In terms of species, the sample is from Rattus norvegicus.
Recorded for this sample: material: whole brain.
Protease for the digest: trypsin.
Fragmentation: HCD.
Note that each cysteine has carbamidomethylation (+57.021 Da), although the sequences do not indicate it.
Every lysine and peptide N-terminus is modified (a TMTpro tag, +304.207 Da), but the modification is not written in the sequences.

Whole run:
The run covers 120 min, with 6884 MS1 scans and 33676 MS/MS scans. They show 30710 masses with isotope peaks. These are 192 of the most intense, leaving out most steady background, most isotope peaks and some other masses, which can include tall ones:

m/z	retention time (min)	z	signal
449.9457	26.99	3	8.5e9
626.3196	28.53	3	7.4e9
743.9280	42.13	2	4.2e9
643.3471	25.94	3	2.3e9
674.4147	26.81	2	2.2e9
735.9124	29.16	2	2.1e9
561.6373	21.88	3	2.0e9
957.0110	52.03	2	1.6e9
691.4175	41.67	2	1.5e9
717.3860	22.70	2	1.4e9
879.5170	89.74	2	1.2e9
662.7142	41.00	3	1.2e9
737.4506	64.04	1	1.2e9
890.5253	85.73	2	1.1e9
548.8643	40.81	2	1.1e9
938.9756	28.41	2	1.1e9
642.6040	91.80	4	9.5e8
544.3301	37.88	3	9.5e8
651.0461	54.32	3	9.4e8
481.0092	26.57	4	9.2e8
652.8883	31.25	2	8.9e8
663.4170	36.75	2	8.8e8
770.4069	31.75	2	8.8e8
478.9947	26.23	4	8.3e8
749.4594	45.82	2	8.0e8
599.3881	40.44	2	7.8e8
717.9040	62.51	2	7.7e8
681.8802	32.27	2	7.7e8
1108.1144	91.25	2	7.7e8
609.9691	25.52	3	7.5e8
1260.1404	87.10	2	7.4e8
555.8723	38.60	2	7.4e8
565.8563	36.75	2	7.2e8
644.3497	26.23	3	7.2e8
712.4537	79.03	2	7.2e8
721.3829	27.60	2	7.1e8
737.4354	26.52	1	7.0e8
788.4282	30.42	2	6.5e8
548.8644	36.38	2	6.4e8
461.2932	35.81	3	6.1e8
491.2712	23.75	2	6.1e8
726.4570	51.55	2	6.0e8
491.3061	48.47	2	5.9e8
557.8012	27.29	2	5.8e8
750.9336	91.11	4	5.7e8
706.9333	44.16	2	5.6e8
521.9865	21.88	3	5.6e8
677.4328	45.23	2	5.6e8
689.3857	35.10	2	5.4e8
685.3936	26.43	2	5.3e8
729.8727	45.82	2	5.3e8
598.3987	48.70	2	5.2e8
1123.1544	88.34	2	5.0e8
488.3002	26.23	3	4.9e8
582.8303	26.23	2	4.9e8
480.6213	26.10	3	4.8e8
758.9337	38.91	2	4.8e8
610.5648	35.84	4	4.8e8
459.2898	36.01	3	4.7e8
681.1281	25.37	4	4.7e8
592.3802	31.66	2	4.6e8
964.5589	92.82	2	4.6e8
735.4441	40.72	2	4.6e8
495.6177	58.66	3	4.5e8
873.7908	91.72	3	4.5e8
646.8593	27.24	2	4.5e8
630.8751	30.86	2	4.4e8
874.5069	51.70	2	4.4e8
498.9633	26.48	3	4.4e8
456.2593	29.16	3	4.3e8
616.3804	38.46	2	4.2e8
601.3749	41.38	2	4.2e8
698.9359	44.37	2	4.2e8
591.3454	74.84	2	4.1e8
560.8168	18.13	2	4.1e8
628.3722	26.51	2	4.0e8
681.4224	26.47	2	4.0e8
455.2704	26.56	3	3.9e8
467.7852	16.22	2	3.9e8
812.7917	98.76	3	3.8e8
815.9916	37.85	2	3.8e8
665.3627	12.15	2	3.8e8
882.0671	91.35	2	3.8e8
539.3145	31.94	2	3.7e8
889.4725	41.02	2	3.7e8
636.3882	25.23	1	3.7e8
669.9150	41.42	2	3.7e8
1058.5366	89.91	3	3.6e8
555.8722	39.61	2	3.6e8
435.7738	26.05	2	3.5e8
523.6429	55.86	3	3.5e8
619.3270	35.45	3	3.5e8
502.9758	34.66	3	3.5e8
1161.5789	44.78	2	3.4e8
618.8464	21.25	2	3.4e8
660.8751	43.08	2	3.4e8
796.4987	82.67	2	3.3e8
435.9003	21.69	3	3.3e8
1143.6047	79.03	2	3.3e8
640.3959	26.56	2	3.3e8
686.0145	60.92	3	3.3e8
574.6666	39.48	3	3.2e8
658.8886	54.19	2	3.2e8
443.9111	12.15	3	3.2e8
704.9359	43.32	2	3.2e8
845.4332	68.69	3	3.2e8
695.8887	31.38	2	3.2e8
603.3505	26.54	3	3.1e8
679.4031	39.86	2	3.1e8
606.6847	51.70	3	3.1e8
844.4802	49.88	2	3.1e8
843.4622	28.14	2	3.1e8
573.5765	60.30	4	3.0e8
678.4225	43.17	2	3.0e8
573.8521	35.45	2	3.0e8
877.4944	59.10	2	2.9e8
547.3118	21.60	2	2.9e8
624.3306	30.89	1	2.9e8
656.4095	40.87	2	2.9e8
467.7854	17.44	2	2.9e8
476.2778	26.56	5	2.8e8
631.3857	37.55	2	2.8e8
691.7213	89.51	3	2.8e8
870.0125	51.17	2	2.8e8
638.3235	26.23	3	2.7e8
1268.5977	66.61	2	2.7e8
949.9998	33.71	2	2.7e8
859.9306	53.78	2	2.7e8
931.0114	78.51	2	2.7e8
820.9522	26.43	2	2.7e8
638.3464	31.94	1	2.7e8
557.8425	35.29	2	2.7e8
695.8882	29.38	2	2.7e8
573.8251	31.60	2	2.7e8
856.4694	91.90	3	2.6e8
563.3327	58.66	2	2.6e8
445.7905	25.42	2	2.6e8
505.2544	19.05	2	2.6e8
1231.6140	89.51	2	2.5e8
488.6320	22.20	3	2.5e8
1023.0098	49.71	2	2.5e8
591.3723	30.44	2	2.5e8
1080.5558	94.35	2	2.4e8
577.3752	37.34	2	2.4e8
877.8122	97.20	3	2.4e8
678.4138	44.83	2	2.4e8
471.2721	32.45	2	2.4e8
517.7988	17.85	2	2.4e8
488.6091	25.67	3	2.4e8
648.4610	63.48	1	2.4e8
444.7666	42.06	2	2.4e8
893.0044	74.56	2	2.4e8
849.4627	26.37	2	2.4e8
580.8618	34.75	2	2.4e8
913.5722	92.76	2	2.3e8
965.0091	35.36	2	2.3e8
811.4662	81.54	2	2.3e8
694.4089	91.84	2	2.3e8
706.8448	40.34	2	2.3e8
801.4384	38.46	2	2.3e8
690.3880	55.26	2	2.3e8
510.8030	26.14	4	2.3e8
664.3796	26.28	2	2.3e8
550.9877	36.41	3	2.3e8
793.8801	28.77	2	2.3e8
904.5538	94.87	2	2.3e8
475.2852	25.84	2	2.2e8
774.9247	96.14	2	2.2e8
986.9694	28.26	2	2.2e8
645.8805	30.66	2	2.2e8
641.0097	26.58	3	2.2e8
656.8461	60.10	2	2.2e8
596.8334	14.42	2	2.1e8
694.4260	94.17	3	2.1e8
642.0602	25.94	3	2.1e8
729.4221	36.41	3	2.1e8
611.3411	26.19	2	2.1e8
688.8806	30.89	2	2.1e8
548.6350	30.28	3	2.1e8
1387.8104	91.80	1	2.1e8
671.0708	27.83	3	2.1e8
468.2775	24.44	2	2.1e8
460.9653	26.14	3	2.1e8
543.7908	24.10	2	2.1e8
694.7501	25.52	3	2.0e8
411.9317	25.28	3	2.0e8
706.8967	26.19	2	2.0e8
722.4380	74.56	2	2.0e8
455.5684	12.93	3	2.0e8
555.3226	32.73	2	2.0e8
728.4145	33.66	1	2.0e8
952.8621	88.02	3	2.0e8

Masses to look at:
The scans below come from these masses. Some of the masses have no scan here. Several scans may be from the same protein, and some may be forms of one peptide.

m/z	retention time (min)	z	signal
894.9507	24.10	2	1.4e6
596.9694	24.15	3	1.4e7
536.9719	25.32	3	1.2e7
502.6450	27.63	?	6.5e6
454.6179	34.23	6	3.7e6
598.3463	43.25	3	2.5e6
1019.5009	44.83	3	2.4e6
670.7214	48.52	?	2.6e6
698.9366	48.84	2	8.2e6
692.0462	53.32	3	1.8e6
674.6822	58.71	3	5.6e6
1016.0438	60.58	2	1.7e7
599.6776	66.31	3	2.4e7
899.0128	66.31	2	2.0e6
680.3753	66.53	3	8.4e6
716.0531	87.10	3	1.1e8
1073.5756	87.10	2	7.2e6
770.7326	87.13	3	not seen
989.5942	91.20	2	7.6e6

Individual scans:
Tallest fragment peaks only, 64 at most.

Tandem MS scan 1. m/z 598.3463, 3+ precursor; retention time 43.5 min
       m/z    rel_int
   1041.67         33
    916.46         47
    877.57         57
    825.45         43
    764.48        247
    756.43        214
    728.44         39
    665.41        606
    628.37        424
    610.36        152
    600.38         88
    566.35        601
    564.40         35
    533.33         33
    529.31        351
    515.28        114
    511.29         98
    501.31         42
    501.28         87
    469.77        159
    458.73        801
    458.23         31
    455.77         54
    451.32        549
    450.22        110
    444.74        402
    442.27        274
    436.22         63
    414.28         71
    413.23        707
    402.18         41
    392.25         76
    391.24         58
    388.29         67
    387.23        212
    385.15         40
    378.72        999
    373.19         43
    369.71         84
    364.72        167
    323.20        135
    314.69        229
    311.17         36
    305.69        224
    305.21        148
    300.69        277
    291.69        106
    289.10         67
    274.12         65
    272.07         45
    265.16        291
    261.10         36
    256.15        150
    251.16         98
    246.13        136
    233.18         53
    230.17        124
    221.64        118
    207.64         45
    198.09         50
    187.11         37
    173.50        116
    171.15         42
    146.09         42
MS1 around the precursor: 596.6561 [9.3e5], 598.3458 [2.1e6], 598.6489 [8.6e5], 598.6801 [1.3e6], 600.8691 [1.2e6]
Peak assignments: 451.32 y1 +K, 566.35 y2 +D, 665.41 y3 +V, 764.48 y4 +V, 877.57 y5 +L, 442.27 b1 +H, 221.64 b1 2+, 529.31 b2 +S, 265.16 b2 2+, 628.37 b3 +V, 314.69 b3 2+, 756.43 b4 +Q, 378.72 b4 2+, 916.46 b5 +C, 458.73 b5 2+, 515.28 b6 2+ +L, 511.29 b2-H2O, 256.15 b2-H2O 2+, 610.36 b3-H2O, 305.69 b3-H2O 2+, 369.71 b4-H2O 2+, 450.22 b5-NH3 2+, 414.28 a1, 501.31 a2, 600.38 a3, 728.44 a4, 187.11 int. SV, 246.13 int. CL-CO, 261.10 int. QC-CO, 274.12 int. CL, 289.10 int. QC, 373.19 int. CLV, 402.18 int. QCL, 305.21 whole tag
Leading candidate: HSVQCLVVDK (very strong, 99%)

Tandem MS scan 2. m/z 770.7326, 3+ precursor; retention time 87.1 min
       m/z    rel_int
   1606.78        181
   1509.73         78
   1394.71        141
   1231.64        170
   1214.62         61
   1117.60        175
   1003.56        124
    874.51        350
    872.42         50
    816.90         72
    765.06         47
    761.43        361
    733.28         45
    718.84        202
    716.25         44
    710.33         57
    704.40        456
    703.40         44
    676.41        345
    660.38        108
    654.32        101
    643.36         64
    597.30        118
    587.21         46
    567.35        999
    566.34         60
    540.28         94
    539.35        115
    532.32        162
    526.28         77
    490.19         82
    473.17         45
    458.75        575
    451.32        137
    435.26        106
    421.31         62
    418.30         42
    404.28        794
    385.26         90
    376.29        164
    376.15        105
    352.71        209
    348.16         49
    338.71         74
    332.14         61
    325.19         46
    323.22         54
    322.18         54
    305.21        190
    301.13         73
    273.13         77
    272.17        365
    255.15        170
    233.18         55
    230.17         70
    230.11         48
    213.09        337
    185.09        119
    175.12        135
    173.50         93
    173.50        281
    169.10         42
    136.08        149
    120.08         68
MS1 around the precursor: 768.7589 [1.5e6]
Peak assignments: 175.12 y1 +R, 272.17 y2 +P, 385.26 y3 +L, 532.32 y4 +F, 660.38 y5 +Q, 761.43 y6 +T, 874.51 y7 +L, 1003.56 y8 +E, 1117.60 y9 +N, 1231.64 y10 +N, 1394.71 y11 +Y, 1509.73 y12 +D, 1606.78 y13 +P, 872.42 y14 2+ +H, 404.28 b1 +V, 567.35 b2 +Y, 704.40 b3 +H, 352.71 b3 2+, 458.75 b5 2+ +PD, 540.28 b6 2+ +Y, 597.30 b7 2+ +N, 654.32 b8 2+ +N, 718.84 b9 2+ +E, 255.15 y2-NH3, 643.36 y5-NH3, 1214.62 y10-NH3, 710.33 b9-NH3 2+, 816.90 b11-H2O 2+, 376.29 a1, 539.35 a2, 676.41 a3, 765.06 precursor-NH3 3+, 185.09 int. PD-CO, 213.09 int. PD, 230.11 int. TQ, 273.13 int. YH-CO, 301.13 int. YH, 376.15 int. PDY, 490.19 int. PDYN, 733.28 int. PDYNNE, 120.08 immonium F, 136.08 immonium Y, 305.21 whole tag
Leading candidate: VYHPDYNNELTQFLPR (very strong, 99%)

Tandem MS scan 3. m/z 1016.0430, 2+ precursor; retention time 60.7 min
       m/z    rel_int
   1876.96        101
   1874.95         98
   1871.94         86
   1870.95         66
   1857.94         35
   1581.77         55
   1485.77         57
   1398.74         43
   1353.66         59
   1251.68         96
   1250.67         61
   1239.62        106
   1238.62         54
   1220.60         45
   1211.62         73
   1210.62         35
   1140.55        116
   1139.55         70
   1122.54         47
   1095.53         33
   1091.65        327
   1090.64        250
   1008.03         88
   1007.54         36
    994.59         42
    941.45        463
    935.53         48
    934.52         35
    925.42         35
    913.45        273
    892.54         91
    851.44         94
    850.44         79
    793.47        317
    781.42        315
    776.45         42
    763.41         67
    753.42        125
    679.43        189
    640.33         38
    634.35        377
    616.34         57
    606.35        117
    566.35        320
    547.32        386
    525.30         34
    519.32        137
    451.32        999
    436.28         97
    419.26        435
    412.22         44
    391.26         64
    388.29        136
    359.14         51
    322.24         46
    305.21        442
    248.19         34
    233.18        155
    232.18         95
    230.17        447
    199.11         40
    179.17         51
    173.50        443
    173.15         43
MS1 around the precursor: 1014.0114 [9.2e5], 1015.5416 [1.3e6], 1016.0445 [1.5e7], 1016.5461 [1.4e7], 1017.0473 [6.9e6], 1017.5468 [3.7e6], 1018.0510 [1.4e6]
Peak assignments: 451.32 y1 +K, 566.35 y2 +D, 679.43 y3 +L, 793.47 y4 +N, 892.54 y5 +V, 1090.64 y7 +PT, 1250.67 y8 +C, 419.26 b1 +N, 547.32 b2 +Q, 634.35 b3 +S, 781.42 b4 +F, 941.45 b5 +C, 1139.55 b7 +PT, 1238.62 b8 +V, 776.45 y4-NH3, 616.34 b3-H2O, 763.41 b4-H2O, 1220.60 b8-H2O, 391.26 a1, 519.32 a2, 606.35 a3, 753.42 a4, 913.45 a5, 1210.62 a8, 1007.54 precursor-NH3 2+, 199.11 int. PT, 359.14 int. CPT, 412.22 int. PTVN, 525.30 int. PTVNL, 640.33 int. PTVNLD, 305.21 whole tag, 1091.65 y7 M+1
Leading candidate: NQSFCPTVNLDK (very strong, 99%)

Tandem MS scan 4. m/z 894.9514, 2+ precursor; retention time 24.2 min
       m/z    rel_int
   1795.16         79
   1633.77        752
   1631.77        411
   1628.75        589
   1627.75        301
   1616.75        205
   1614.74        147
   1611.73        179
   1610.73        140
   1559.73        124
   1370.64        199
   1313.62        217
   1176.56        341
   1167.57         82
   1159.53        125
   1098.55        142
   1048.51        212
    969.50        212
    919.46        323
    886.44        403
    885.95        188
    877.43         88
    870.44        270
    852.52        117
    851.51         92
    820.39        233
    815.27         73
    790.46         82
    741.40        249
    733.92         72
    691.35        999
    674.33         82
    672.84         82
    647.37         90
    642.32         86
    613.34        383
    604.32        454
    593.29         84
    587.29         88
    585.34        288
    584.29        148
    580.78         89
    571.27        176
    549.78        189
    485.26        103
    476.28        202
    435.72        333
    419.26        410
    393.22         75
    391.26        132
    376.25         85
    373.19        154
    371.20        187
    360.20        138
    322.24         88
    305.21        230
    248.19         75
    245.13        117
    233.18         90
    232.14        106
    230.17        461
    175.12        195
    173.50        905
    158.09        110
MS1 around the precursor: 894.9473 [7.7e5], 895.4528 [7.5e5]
Peak assignments: 175.12 y1 +R, 232.14 y2 +G, 360.20 y3 +Q, 604.32 y5 +PF, 691.35 y6 +S, 820.39 y7 +E, 919.46 y8 +V, 1048.51 y9 +E, 1176.56 y10 +Q, 1313.62 y11 +H, 1370.64 y12 +G, 419.26 b1 +N, 476.28 b2 +G, 613.34 b3 +H, 741.40 b4 +Q, 870.44 b5 +E, 969.50 b6 +V, 485.26 b6 2+, 1098.55 b7 +E, 549.78 b7 2+, 593.29 b8 2+ +S, 158.09 y1-NH3, 587.29 y5-NH3, 674.33 y6-NH3, 1159.53 y10-NH3, 1167.57 b8-H2O, 584.29 b8-H2O 2+, 391.26 a1, 585.34 a3, 885.95 precursor-H2O 2+, 886.44 precursor-NH3 2+, 245.13 int. PF, 373.19 int. PFQ, 305.21 whole tag
Leading candidate: NGHQEVESPFQGR (very strong, 99%)

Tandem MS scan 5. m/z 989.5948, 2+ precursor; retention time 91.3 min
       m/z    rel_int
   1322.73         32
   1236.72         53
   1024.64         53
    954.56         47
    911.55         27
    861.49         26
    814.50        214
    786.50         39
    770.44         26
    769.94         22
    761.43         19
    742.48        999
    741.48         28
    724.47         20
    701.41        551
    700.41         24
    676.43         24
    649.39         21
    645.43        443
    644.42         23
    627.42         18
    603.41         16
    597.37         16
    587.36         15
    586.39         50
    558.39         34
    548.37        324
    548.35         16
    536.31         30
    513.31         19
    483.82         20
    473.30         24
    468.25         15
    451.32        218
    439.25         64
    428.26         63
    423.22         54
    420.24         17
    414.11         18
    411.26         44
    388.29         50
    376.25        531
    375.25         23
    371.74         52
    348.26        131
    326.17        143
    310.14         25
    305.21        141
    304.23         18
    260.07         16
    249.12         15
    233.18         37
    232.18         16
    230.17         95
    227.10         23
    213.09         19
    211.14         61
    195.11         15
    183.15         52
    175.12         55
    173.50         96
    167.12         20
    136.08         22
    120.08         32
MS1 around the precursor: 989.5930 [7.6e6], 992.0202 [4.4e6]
Peak assignments: 451.32 y1 +K, 548.37 y2 +P, 645.43 y3 +P, 742.48 y4 +P, 954.56 y6 +PD, 376.25 b1 +A, 473.30 b2 +P, 586.39 b3 +L, 701.41 b4 +D, 814.50 b5 +I, 911.55 b6 +P, 1024.64 b7 +I, 1236.72 b9 +PD, 627.42 y3-H2O, 724.47 y4-H2O, 348.26 a1, 558.39 a3, 786.50 a5, 167.12 int. PP-CO, 183.15 int. PL-CO, 195.11 int. PP, 211.14 int. PL, 213.09 int. PD, 310.14 int. PDP, 326.17 int. PLD, 423.22 int. PIPD, 439.25 int. PLDI, 536.31 int. PLDIP, 649.39 int. PLDIPI, 305.21 whole tag
Leading candidate: APLDIPIPDPPPK (very strong, 99%)

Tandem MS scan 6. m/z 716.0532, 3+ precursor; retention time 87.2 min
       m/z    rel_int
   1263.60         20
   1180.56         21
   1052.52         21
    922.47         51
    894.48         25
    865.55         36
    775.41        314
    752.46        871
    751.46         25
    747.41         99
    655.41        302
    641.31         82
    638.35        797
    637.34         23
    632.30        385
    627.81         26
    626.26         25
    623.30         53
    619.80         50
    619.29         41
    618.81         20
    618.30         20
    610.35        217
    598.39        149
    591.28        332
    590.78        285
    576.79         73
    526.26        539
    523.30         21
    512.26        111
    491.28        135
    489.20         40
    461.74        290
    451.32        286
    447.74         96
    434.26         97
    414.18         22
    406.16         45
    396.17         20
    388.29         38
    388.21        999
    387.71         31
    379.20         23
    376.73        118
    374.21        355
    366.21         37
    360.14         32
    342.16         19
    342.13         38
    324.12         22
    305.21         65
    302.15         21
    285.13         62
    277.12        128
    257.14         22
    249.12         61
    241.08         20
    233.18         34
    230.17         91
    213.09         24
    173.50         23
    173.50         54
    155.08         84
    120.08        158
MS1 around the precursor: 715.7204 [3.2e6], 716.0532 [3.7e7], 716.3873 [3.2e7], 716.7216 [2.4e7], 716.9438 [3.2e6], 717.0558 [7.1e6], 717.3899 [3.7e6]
Peak assignments: 451.32 y1 +K, 598.39 y2 +F, 655.41 y3 +G, 752.46 y4 +P, 376.73 y4 2+, 865.55 y5 +L, 434.26 b1 +E, 491.28 b2 +G, 638.35 b3 +F, 775.41 b4 +H, 388.21 b4 2+, 922.47 b5 +F, 461.74 b5 2+, 526.26 b6 2+ +E, 1180.56 b7 +E, 590.78 b7 2+, 641.31 b8 2+ +T, 379.20 b4-H2O 2+, 1263.60 b8-H2O, 632.30 b8-H2O 2+, 610.35 a3, 747.41 a4, 894.48 a5, 155.08 int. PG, 249.12 int. FE-CO, 257.14 int. FH-CO, 277.12 int. FE, 285.13 int. FH, 302.15 int. PGF, 342.13 int. EET-H2O, 342.16 int. GFH, 360.14 int. EET, 396.17 int. HFE-H2O, 406.16 int. FEE, 414.18 int. HFE, 120.08 immonium F, 305.21 whole tag, 591.28 b7 2+ M+1
Leading candidate: EGFHFEETLPGFK (very strong, 99%)

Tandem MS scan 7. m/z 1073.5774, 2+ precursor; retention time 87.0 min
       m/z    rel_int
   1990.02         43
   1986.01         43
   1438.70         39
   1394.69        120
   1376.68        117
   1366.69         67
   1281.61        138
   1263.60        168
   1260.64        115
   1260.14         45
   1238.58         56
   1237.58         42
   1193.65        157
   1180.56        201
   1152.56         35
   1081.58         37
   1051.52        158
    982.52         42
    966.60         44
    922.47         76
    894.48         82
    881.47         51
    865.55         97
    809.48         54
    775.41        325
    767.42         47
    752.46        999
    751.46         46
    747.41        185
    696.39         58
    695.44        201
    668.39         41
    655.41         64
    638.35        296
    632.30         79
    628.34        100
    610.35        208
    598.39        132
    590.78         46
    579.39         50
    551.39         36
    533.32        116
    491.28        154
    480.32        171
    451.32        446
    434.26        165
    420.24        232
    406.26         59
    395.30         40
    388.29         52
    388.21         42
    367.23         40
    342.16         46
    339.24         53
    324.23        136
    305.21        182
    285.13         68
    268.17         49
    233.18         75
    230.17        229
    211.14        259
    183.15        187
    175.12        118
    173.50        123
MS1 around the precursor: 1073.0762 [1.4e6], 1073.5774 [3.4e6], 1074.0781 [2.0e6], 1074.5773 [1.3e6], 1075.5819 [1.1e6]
The same neutral mass as scan 6, at another charge and at about the same time. The peaks in common include scan 6's b5, b7, b7 2+, y1, y2, y3, y4 and y5.
Peak assignments: 451.32 y1 +K, 598.39 y2 +F, 655.41 y3 +G, 752.46 y4 +P, 865.55 y5 +L, 966.60 y6 +T, 434.26 b1 +E, 491.28 b2 +G, 638.35 b3 +F, 775.41 b4 +H, 922.47 b5 +F, 1051.52 b6 +E, 1180.56 b7 +E, 590.78 b7 2+, 1281.61 b8 +T, 1394.69 b9 +L, 1263.60 b8-H2O, 632.30 b8-H2O 2+, 1376.68 b9-H2O, 406.26 a1, 610.35 a3, 747.41 a4, 894.48 a5, 1152.56 a7, 1366.69 a9, 183.15 int. LP-CO, 211.14 int. LP, 268.17 int. LPG, 285.13 int. FH, 342.16 int. GFH, 305.21 whole tag
Leading candidate: EGFHFEETLPGFK (very strong, 99%)

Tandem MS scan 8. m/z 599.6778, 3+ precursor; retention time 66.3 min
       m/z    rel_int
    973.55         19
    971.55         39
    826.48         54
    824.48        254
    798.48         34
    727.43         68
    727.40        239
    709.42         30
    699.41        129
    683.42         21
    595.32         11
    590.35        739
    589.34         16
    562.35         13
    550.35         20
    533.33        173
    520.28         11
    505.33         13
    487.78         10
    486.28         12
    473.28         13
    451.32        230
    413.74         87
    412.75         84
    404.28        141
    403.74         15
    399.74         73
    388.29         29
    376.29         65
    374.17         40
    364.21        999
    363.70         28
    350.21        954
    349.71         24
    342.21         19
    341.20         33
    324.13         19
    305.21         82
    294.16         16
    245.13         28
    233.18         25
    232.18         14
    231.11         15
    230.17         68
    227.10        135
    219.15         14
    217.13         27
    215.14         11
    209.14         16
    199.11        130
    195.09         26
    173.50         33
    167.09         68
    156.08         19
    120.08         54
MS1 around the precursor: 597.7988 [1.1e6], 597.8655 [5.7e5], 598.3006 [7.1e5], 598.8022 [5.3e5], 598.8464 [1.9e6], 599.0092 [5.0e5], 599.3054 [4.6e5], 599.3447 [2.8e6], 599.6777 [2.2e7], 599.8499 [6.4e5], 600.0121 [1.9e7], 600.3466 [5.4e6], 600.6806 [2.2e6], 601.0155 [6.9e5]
Peak assignments: 451.32 y1 +K, 727.43 y3 +EF, 824.48 y4 +P, 412.75 y4 2+, 971.55 y5 +F, 486.28 y5 2+, 404.28 b1 +V, 533.33 b2 +E, 590.35 b3 +G, 727.40 b4 +H, 364.21 b4 2+, 826.48 b5 +V, 413.74 b5 2+, 973.55 b6 +F, 709.42 y3-H2O, 403.74 y4-H2O 2+, 376.29 a1, 505.33 a2, 562.35 a3, 699.41 a4, 798.48 a5, 167.09 int. GH-CO, 195.09 int. GH, 199.11 int. PE-CO, 217.13 int. FP-CO, 227.10 int. PE, 245.13 int. FP, 294.16 int. GHV, 324.13 int. EGH, 374.17 int. FPE, 120.08 immonium F, 305.21 whole tag
Leading candidate: VEGHVFPEFK (very strong, 99%)

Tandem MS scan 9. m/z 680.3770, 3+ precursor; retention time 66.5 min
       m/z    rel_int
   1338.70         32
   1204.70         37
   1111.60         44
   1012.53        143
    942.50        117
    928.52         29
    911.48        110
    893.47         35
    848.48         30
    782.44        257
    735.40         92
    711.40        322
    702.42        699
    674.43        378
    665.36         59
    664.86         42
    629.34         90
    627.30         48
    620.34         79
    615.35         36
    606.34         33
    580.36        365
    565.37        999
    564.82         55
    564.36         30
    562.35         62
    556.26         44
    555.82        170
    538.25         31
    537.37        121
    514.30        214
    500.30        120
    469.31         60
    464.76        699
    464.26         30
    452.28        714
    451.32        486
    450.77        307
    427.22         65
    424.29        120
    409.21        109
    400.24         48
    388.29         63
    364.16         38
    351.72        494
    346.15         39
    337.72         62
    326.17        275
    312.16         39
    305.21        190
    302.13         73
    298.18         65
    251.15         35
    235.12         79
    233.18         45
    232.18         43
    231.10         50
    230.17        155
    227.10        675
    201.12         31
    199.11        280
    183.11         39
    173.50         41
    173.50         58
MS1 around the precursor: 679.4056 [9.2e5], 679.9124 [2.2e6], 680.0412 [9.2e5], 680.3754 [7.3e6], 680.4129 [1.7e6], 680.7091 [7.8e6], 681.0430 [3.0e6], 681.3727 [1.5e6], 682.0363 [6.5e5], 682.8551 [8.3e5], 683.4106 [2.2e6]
Peak assignments: 451.32 y1 +K, 580.36 y2 +E, 711.40 y3 +M, 782.44 y4 +A, 911.48 y5 +E, 1012.53 y6 +T, 1111.60 y7 +V, 452.28 b1 +F, 565.37 b2 +L, 702.42 b3 +H, 351.72 b3 2+, 400.24 b4 2+ +P, 928.52 b5 +E, 464.76 b5 2+, 514.30 b6 2+ +V, 564.82 b7 2+ +T, 629.34 b8 2+ +E, 664.86 b9 2+ +A, 562.35 y2-H2O, 893.47 y5-H2O, 555.82 b7-H2O 2+, 620.34 b8-H2O 2+, 424.29 a1, 537.37 a2, 674.43 a3, 183.11 int. VT-H2O, 199.11 int. PE-CO, 201.12 int. VT, 227.10 int. PE, 231.10 int. TE, 235.12 int. HP, 251.15 int. LH, 302.13 int. TEA, 326.17 int. PEV, 346.15 int. HPE-H2O, 364.16 int. HPE, 427.22 int. PEVT, 556.26 int. PEVTE, 627.30 int. PEVTEA, 305.21 whole tag, 665.36 b9 2+ M+1
Leading candidate: FLHPEVTEAMEK (very strong, 99%)

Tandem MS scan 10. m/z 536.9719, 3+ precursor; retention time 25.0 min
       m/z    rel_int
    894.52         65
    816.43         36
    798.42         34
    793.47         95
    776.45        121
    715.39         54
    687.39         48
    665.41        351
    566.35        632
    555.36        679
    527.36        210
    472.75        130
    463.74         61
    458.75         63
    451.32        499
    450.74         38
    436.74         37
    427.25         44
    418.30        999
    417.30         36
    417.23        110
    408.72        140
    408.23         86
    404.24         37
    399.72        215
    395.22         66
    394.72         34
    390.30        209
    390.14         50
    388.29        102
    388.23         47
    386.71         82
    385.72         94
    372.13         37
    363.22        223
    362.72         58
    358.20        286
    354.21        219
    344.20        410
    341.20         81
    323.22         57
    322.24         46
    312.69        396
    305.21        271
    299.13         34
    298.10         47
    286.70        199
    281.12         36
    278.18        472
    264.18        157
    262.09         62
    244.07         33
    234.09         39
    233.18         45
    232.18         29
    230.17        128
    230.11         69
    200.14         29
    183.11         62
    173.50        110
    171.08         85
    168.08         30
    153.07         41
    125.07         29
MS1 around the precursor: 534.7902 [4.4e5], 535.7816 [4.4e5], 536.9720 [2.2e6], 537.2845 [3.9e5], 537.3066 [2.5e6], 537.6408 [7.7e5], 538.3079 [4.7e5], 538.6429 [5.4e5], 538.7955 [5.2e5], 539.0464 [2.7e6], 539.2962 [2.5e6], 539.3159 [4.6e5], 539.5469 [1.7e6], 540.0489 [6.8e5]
Peak assignments: 451.32 y1 +K, 566.35 y2 +D, 665.41 y3 +V, 793.47 y4 +Q, 894.52 y5 +T, 418.30 b1 +L, 555.36 b2 +H, 278.18 b2 2+, 715.39 b3 +C, 358.20 b3 2+, 816.43 b4 +T, 408.72 b4 2+, 472.75 b5 2+ +Q, 776.45 y4-NH3, 388.23 y4-H2O 2+, 798.42 b4-H2O, 399.72 b4-H2O 2+, 463.74 b5-H2O 2+, 390.30 a1, 527.36 a2, 687.39 a3, 230.11 int. TQ, 234.09 int. CT-CO, 244.07 int. CT-H2O, 262.09 int. CT, 298.10 int. HC, 372.13 int. CTQ-H2O, 390.14 int. CTQ, 305.21 whole tag
Leading candidate: LHCTQVDK (very strong, 99%)

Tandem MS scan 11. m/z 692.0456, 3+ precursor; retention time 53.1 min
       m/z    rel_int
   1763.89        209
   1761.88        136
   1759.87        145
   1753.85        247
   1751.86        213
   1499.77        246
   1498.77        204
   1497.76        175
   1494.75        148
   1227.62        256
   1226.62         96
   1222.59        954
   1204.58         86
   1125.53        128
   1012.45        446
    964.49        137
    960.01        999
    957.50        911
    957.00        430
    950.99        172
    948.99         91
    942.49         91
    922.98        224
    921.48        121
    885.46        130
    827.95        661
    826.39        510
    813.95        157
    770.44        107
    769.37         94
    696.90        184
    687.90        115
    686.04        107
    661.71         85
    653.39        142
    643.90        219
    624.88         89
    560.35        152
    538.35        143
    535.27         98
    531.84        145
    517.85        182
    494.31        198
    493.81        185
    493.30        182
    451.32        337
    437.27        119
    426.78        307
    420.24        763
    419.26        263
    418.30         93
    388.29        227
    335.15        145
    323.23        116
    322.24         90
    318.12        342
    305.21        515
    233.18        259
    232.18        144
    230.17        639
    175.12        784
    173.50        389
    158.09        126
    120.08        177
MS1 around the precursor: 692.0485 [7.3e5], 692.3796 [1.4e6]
Peak assignments: 175.12 y1 +R, 335.15 y2 +C, 535.27 y4 +SI, 769.37 y6 +SF, 826.39 y7 +G, 1012.45 y9 +GE, 1125.53 y10 +L, 1222.59 y11 +P, 827.95 y12 2+ +K, 420.24 b1 +D, 426.78 b2 2+ +K, 531.84 b4 2+ +PL, 560.35 b5 2+ +G, 624.88 b6 2+ +E, 653.39 b7 2+ +G, 696.90 b8 2+ +S, 770.44 b9 2+ +F, 813.95 b10 2+ +S, 158.09 y1-NH3, 318.12 y2-NH3, 1204.58 y11-H2O, 687.90 b8-H2O 2+, 686.04 precursor-H2O 3+, 120.08 immonium F, 305.21 whole tag
Leading candidate: DKPLGEGSFSICR (very strong, 99%)

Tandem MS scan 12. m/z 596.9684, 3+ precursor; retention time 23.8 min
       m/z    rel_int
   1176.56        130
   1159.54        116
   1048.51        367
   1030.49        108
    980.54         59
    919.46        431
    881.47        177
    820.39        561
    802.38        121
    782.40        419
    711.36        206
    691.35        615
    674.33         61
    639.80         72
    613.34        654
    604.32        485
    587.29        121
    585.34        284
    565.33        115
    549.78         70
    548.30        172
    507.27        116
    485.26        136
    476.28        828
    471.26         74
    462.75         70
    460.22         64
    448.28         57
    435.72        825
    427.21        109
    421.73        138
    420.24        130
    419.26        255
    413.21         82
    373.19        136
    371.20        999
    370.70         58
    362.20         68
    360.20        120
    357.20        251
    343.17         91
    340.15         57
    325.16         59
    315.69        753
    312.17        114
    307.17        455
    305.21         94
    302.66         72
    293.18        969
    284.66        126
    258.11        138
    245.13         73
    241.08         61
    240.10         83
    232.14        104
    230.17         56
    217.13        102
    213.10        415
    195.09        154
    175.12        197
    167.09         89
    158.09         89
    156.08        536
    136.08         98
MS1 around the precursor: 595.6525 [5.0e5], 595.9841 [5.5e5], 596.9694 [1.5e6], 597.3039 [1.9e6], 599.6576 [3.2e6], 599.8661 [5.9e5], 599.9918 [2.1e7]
Same neutral mass as scan 4, in a different charge state and at about the same time. Shared peaks include that scan's y2, y3, y5, y6, y7, y8, y9 and y10.
Peak assignments: 175.12 y1 +R, 232.14 y2 +G, 360.20 y3 +Q, 507.27 y4 +F, 604.32 y5 +P, 302.66 y5 2+, 691.35 y6 +S, 820.39 y7 +E, 919.46 y8 +V, 1048.51 y9 +E, 1176.56 y10 +Q, 419.26 b1 +N, 476.28 b2 +G, 613.34 b3 +H, 307.17 b3 2+, 371.20 b4 2+ +Q, 435.72 b5 2+ +E, 485.26 b6 2+ +V, 549.78 b7 2+ +E, 158.09 y1-NH3, 343.17 y3-NH3, 587.29 y5-NH3, 674.33 y6-NH3, 802.38 y7-H2O, 1030.49 y9-H2O, 1159.54 y10-NH3, 362.20 b4-H2O 2+, 427.21 b5-NH3 2+, 448.28 a2, 585.34 a3, 167.09 int. GH-CO, 195.09 int. GH, 217.13 int. PF-CO, 240.10 int. QE-H2O, 245.13 int. PF, 258.11 int. QE, 373.19 int. PFQ, 460.22 int. SPFQ, 305.21 whole tag
Leading candidate: NGHQEVESPFQGR (very strong, 99%)

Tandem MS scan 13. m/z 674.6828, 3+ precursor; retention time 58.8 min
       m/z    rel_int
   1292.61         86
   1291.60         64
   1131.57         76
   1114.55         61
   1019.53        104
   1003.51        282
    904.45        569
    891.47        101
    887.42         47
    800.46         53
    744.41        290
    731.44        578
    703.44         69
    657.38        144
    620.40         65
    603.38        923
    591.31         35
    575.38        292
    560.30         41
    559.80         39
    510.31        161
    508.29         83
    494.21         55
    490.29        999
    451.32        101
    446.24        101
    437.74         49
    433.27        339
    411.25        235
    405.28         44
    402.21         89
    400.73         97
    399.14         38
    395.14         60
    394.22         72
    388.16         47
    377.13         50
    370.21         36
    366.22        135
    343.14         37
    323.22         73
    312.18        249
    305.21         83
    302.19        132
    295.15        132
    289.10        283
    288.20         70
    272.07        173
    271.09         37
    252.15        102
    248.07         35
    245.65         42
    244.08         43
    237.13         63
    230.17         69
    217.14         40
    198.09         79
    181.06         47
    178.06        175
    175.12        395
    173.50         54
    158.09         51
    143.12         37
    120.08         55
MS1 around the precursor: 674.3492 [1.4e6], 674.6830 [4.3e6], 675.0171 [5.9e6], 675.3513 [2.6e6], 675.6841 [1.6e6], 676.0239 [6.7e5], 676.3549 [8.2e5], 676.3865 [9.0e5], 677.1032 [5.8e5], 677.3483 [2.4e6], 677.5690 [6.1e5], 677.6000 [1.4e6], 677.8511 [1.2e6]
Peak assignments: 175.12 y1 +R, 312.18 y2 +H, 411.25 y3 +V, 510.31 y4 +V, 657.38 y5 +F, 744.41 y6 +S, 904.45 y7 +C, 1003.51 y8 +V, 1131.57 y9 +Q, 1291.60 y10 +C, 433.27 b1 +Q, 490.29 b2 +G, 603.38 b3 +L, 731.44 b4 +Q, 891.47 b5 +C, 1019.53 b6 +Q, 158.09 y1-NH3, 295.15 y2-NH3, 394.22 y3-NH3, 887.42 y7-NH3, 1114.55 y9-NH3, 405.28 a1, 575.38 a3, 703.44 a4, 237.13 int. VH, 248.07 int. CS, 289.10 int. QC, 377.13 int. CSF-H2O, 388.16 int. CQV, 395.14 int. CSF, 494.21 int. VCSF, 120.08 immonium F, 305.21 whole tag, 1292.61 y10 M+1
Leading candidate: QGLQCQVCSFVVHR (very strong, 99%)

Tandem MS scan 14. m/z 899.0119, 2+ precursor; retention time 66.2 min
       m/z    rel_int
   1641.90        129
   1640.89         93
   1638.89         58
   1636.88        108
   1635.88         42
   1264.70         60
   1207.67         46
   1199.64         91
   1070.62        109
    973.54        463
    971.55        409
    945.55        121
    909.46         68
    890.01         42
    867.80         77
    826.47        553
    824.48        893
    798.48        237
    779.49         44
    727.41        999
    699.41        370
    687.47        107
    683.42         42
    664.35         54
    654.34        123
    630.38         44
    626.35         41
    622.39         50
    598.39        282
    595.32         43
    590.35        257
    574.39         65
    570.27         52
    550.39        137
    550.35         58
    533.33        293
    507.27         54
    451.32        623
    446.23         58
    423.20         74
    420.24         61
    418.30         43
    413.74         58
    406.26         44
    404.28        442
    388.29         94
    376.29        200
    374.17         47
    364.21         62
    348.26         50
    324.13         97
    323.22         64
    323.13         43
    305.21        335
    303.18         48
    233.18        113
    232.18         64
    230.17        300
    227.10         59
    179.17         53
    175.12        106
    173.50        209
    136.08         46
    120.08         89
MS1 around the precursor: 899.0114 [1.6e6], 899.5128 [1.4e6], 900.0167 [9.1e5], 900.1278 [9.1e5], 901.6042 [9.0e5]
The same neutral mass as scan 8, in a different charge state and at about the same time. The peaks in common include that scan's b3, b4, b5, b5 2+, b6, y1, y4 and y5.
Peak assignments: 451.32 y1 +K, 598.39 y2 +F, 824.48 y4 +PE, 971.55 y5 +F, 1070.62 y6 +V, 1207.67 y7 +H, 1264.70 y8 +G, 404.28 b1 +V, 533.33 b2 +E, 590.35 b3 +G, 727.41 b4 +H, 826.47 b5 +V, 413.74 b5 2+, 973.54 b6 +F, 1199.64 b8 +PE, 376.29 a1, 699.41 a4, 798.48 a5, 945.55 a6, 890.01 precursor-H2O 2+, 227.10 int. PE, 324.13 int. EGH, 374.17 int. FPE, 423.20 int. EGHV, 120.08 immonium F, 305.21 whole tag
Leading candidate: VEGHVFPEFK (very strong, 99%)

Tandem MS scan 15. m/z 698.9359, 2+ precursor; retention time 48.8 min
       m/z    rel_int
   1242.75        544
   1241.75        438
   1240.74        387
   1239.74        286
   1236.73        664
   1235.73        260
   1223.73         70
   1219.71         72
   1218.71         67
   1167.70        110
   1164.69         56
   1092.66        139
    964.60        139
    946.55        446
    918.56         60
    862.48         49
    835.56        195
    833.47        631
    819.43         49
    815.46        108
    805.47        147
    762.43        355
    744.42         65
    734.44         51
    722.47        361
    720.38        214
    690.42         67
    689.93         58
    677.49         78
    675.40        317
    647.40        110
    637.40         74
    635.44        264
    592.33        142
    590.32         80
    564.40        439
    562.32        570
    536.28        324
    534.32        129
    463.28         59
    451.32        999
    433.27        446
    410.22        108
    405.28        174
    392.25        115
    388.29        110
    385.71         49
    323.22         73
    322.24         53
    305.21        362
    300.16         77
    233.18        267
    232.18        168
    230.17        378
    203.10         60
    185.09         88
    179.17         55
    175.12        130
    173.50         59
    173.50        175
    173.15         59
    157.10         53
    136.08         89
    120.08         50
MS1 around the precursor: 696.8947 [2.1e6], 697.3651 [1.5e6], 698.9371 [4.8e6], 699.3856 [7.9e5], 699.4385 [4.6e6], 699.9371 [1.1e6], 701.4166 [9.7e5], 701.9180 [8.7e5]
Peak assignments: 451.32 y1 +K, 564.40 y2 +L, 635.44 y3 +A, 722.47 y4 +S, 835.56 y5 +L, 964.60 y6 +E, 433.27 b1 +Q, 562.32 b2 +E, 675.40 b3 +L, 762.43 b4 +S, 833.47 b5 +A, 946.55 b6 +L, 744.42 b4-H2O, 815.46 b5-H2O, 405.28 a1, 534.32 a2, 647.40 a3, 734.44 a4, 805.47 a5, 918.56 a6, 689.93 precursor-H2O 2+, 690.42 precursor-NH3 2+, 305.21 whole tag
Leading candidate: QELSALK (very strong, 99%)

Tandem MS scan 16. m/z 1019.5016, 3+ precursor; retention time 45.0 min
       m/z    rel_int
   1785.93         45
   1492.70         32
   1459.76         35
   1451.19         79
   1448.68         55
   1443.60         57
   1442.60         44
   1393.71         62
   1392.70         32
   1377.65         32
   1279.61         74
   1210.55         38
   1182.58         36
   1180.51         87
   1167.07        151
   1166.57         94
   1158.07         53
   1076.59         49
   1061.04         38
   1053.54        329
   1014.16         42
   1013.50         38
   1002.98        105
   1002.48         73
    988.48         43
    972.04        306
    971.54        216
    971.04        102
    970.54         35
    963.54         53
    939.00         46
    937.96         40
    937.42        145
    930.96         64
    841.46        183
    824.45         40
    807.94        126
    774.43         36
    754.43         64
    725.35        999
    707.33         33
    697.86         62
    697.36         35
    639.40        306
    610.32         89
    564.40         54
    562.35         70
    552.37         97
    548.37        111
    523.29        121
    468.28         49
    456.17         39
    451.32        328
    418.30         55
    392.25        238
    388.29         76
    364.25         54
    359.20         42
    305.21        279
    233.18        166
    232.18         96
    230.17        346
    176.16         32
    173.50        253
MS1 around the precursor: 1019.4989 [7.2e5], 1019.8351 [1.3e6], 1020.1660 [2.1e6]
Peak assignments: 451.32 y1 +K, 552.37 y2 +T, 639.40 y3 +S, 754.43 y4 +D, 841.46 y5 +S, 1053.54 y7 +PD, 1182.58 y8 +E, 807.94 y9 2+ +K, 939.00 y11 2+ +FD, 1166.57 y15 2+, 392.25 b1 +S, 523.29 b2 +M, 610.32 b3 +S, 725.35 b4 +D, 937.42 b6 +PD, 1180.51 b8 +QD, 1442.60 b10 +FD, 937.96 b11 2+ +K, 1002.48 b12 2+ +E, 1158.07 y15-NH3 2+, 707.33 b4-H2O, 364.25 a1, 1013.50 precursor-H2O 3+, 456.17 int. DPDQ, 562.35 int. KE, 774.43 int. DKEP, 824.45 int. FDKE, 305.21 whole tag, 1002.98 b12 2+ M+1, 1167.07 y15 2+ M+1, 1443.60 b10 M+1
Leading candidate: SMSDPDQDFDKEPDSDSTK (very strong, 99%)

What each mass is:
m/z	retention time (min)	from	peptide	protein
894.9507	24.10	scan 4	NGHQEVESPFQGR	Scn3b
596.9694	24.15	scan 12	NGHQEVESPFQGR	Scn3b
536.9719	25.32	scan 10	LHCTQVDK	Plcb4
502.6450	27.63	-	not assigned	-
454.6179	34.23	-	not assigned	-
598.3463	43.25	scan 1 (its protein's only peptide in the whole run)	HSVQCLVVDK	Chm (rests on one peptide)
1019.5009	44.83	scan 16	SMSDPDQDFDKEPDSDSTK	Cdc42bpb
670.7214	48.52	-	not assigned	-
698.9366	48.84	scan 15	QELSALK	Uso1
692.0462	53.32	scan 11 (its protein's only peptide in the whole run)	DKPLGEGSFSICR	Rps6ka5 (rests on one peptide)
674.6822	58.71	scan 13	QGLQCQVCSFVVHR	Prkcg
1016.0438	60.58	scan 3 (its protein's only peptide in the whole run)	NQSFCPTVNLDK	Rpl27a (rests on one peptide)
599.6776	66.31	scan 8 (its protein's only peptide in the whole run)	VEGHVFPEFK	Hgs (rests on one peptide)
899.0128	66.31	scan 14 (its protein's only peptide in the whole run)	VEGHVFPEFK	Hgs (rests on one peptide)
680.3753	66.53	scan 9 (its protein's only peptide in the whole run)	FLHPEVTEAMEK	Ubl4a (rests on one peptide)
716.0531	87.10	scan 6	EGFHFEETLPGFK	Pgm2l1
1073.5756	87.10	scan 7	EGFHFEETLPGFK	Pgm2l1
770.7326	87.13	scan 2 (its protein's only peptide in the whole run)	VYHPDYNNELTQFLPR	Pdzd11 (rests on one peptide)
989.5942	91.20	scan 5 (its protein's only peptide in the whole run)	APLDIPIPDPPPK	Psme2 (rests on one peptide)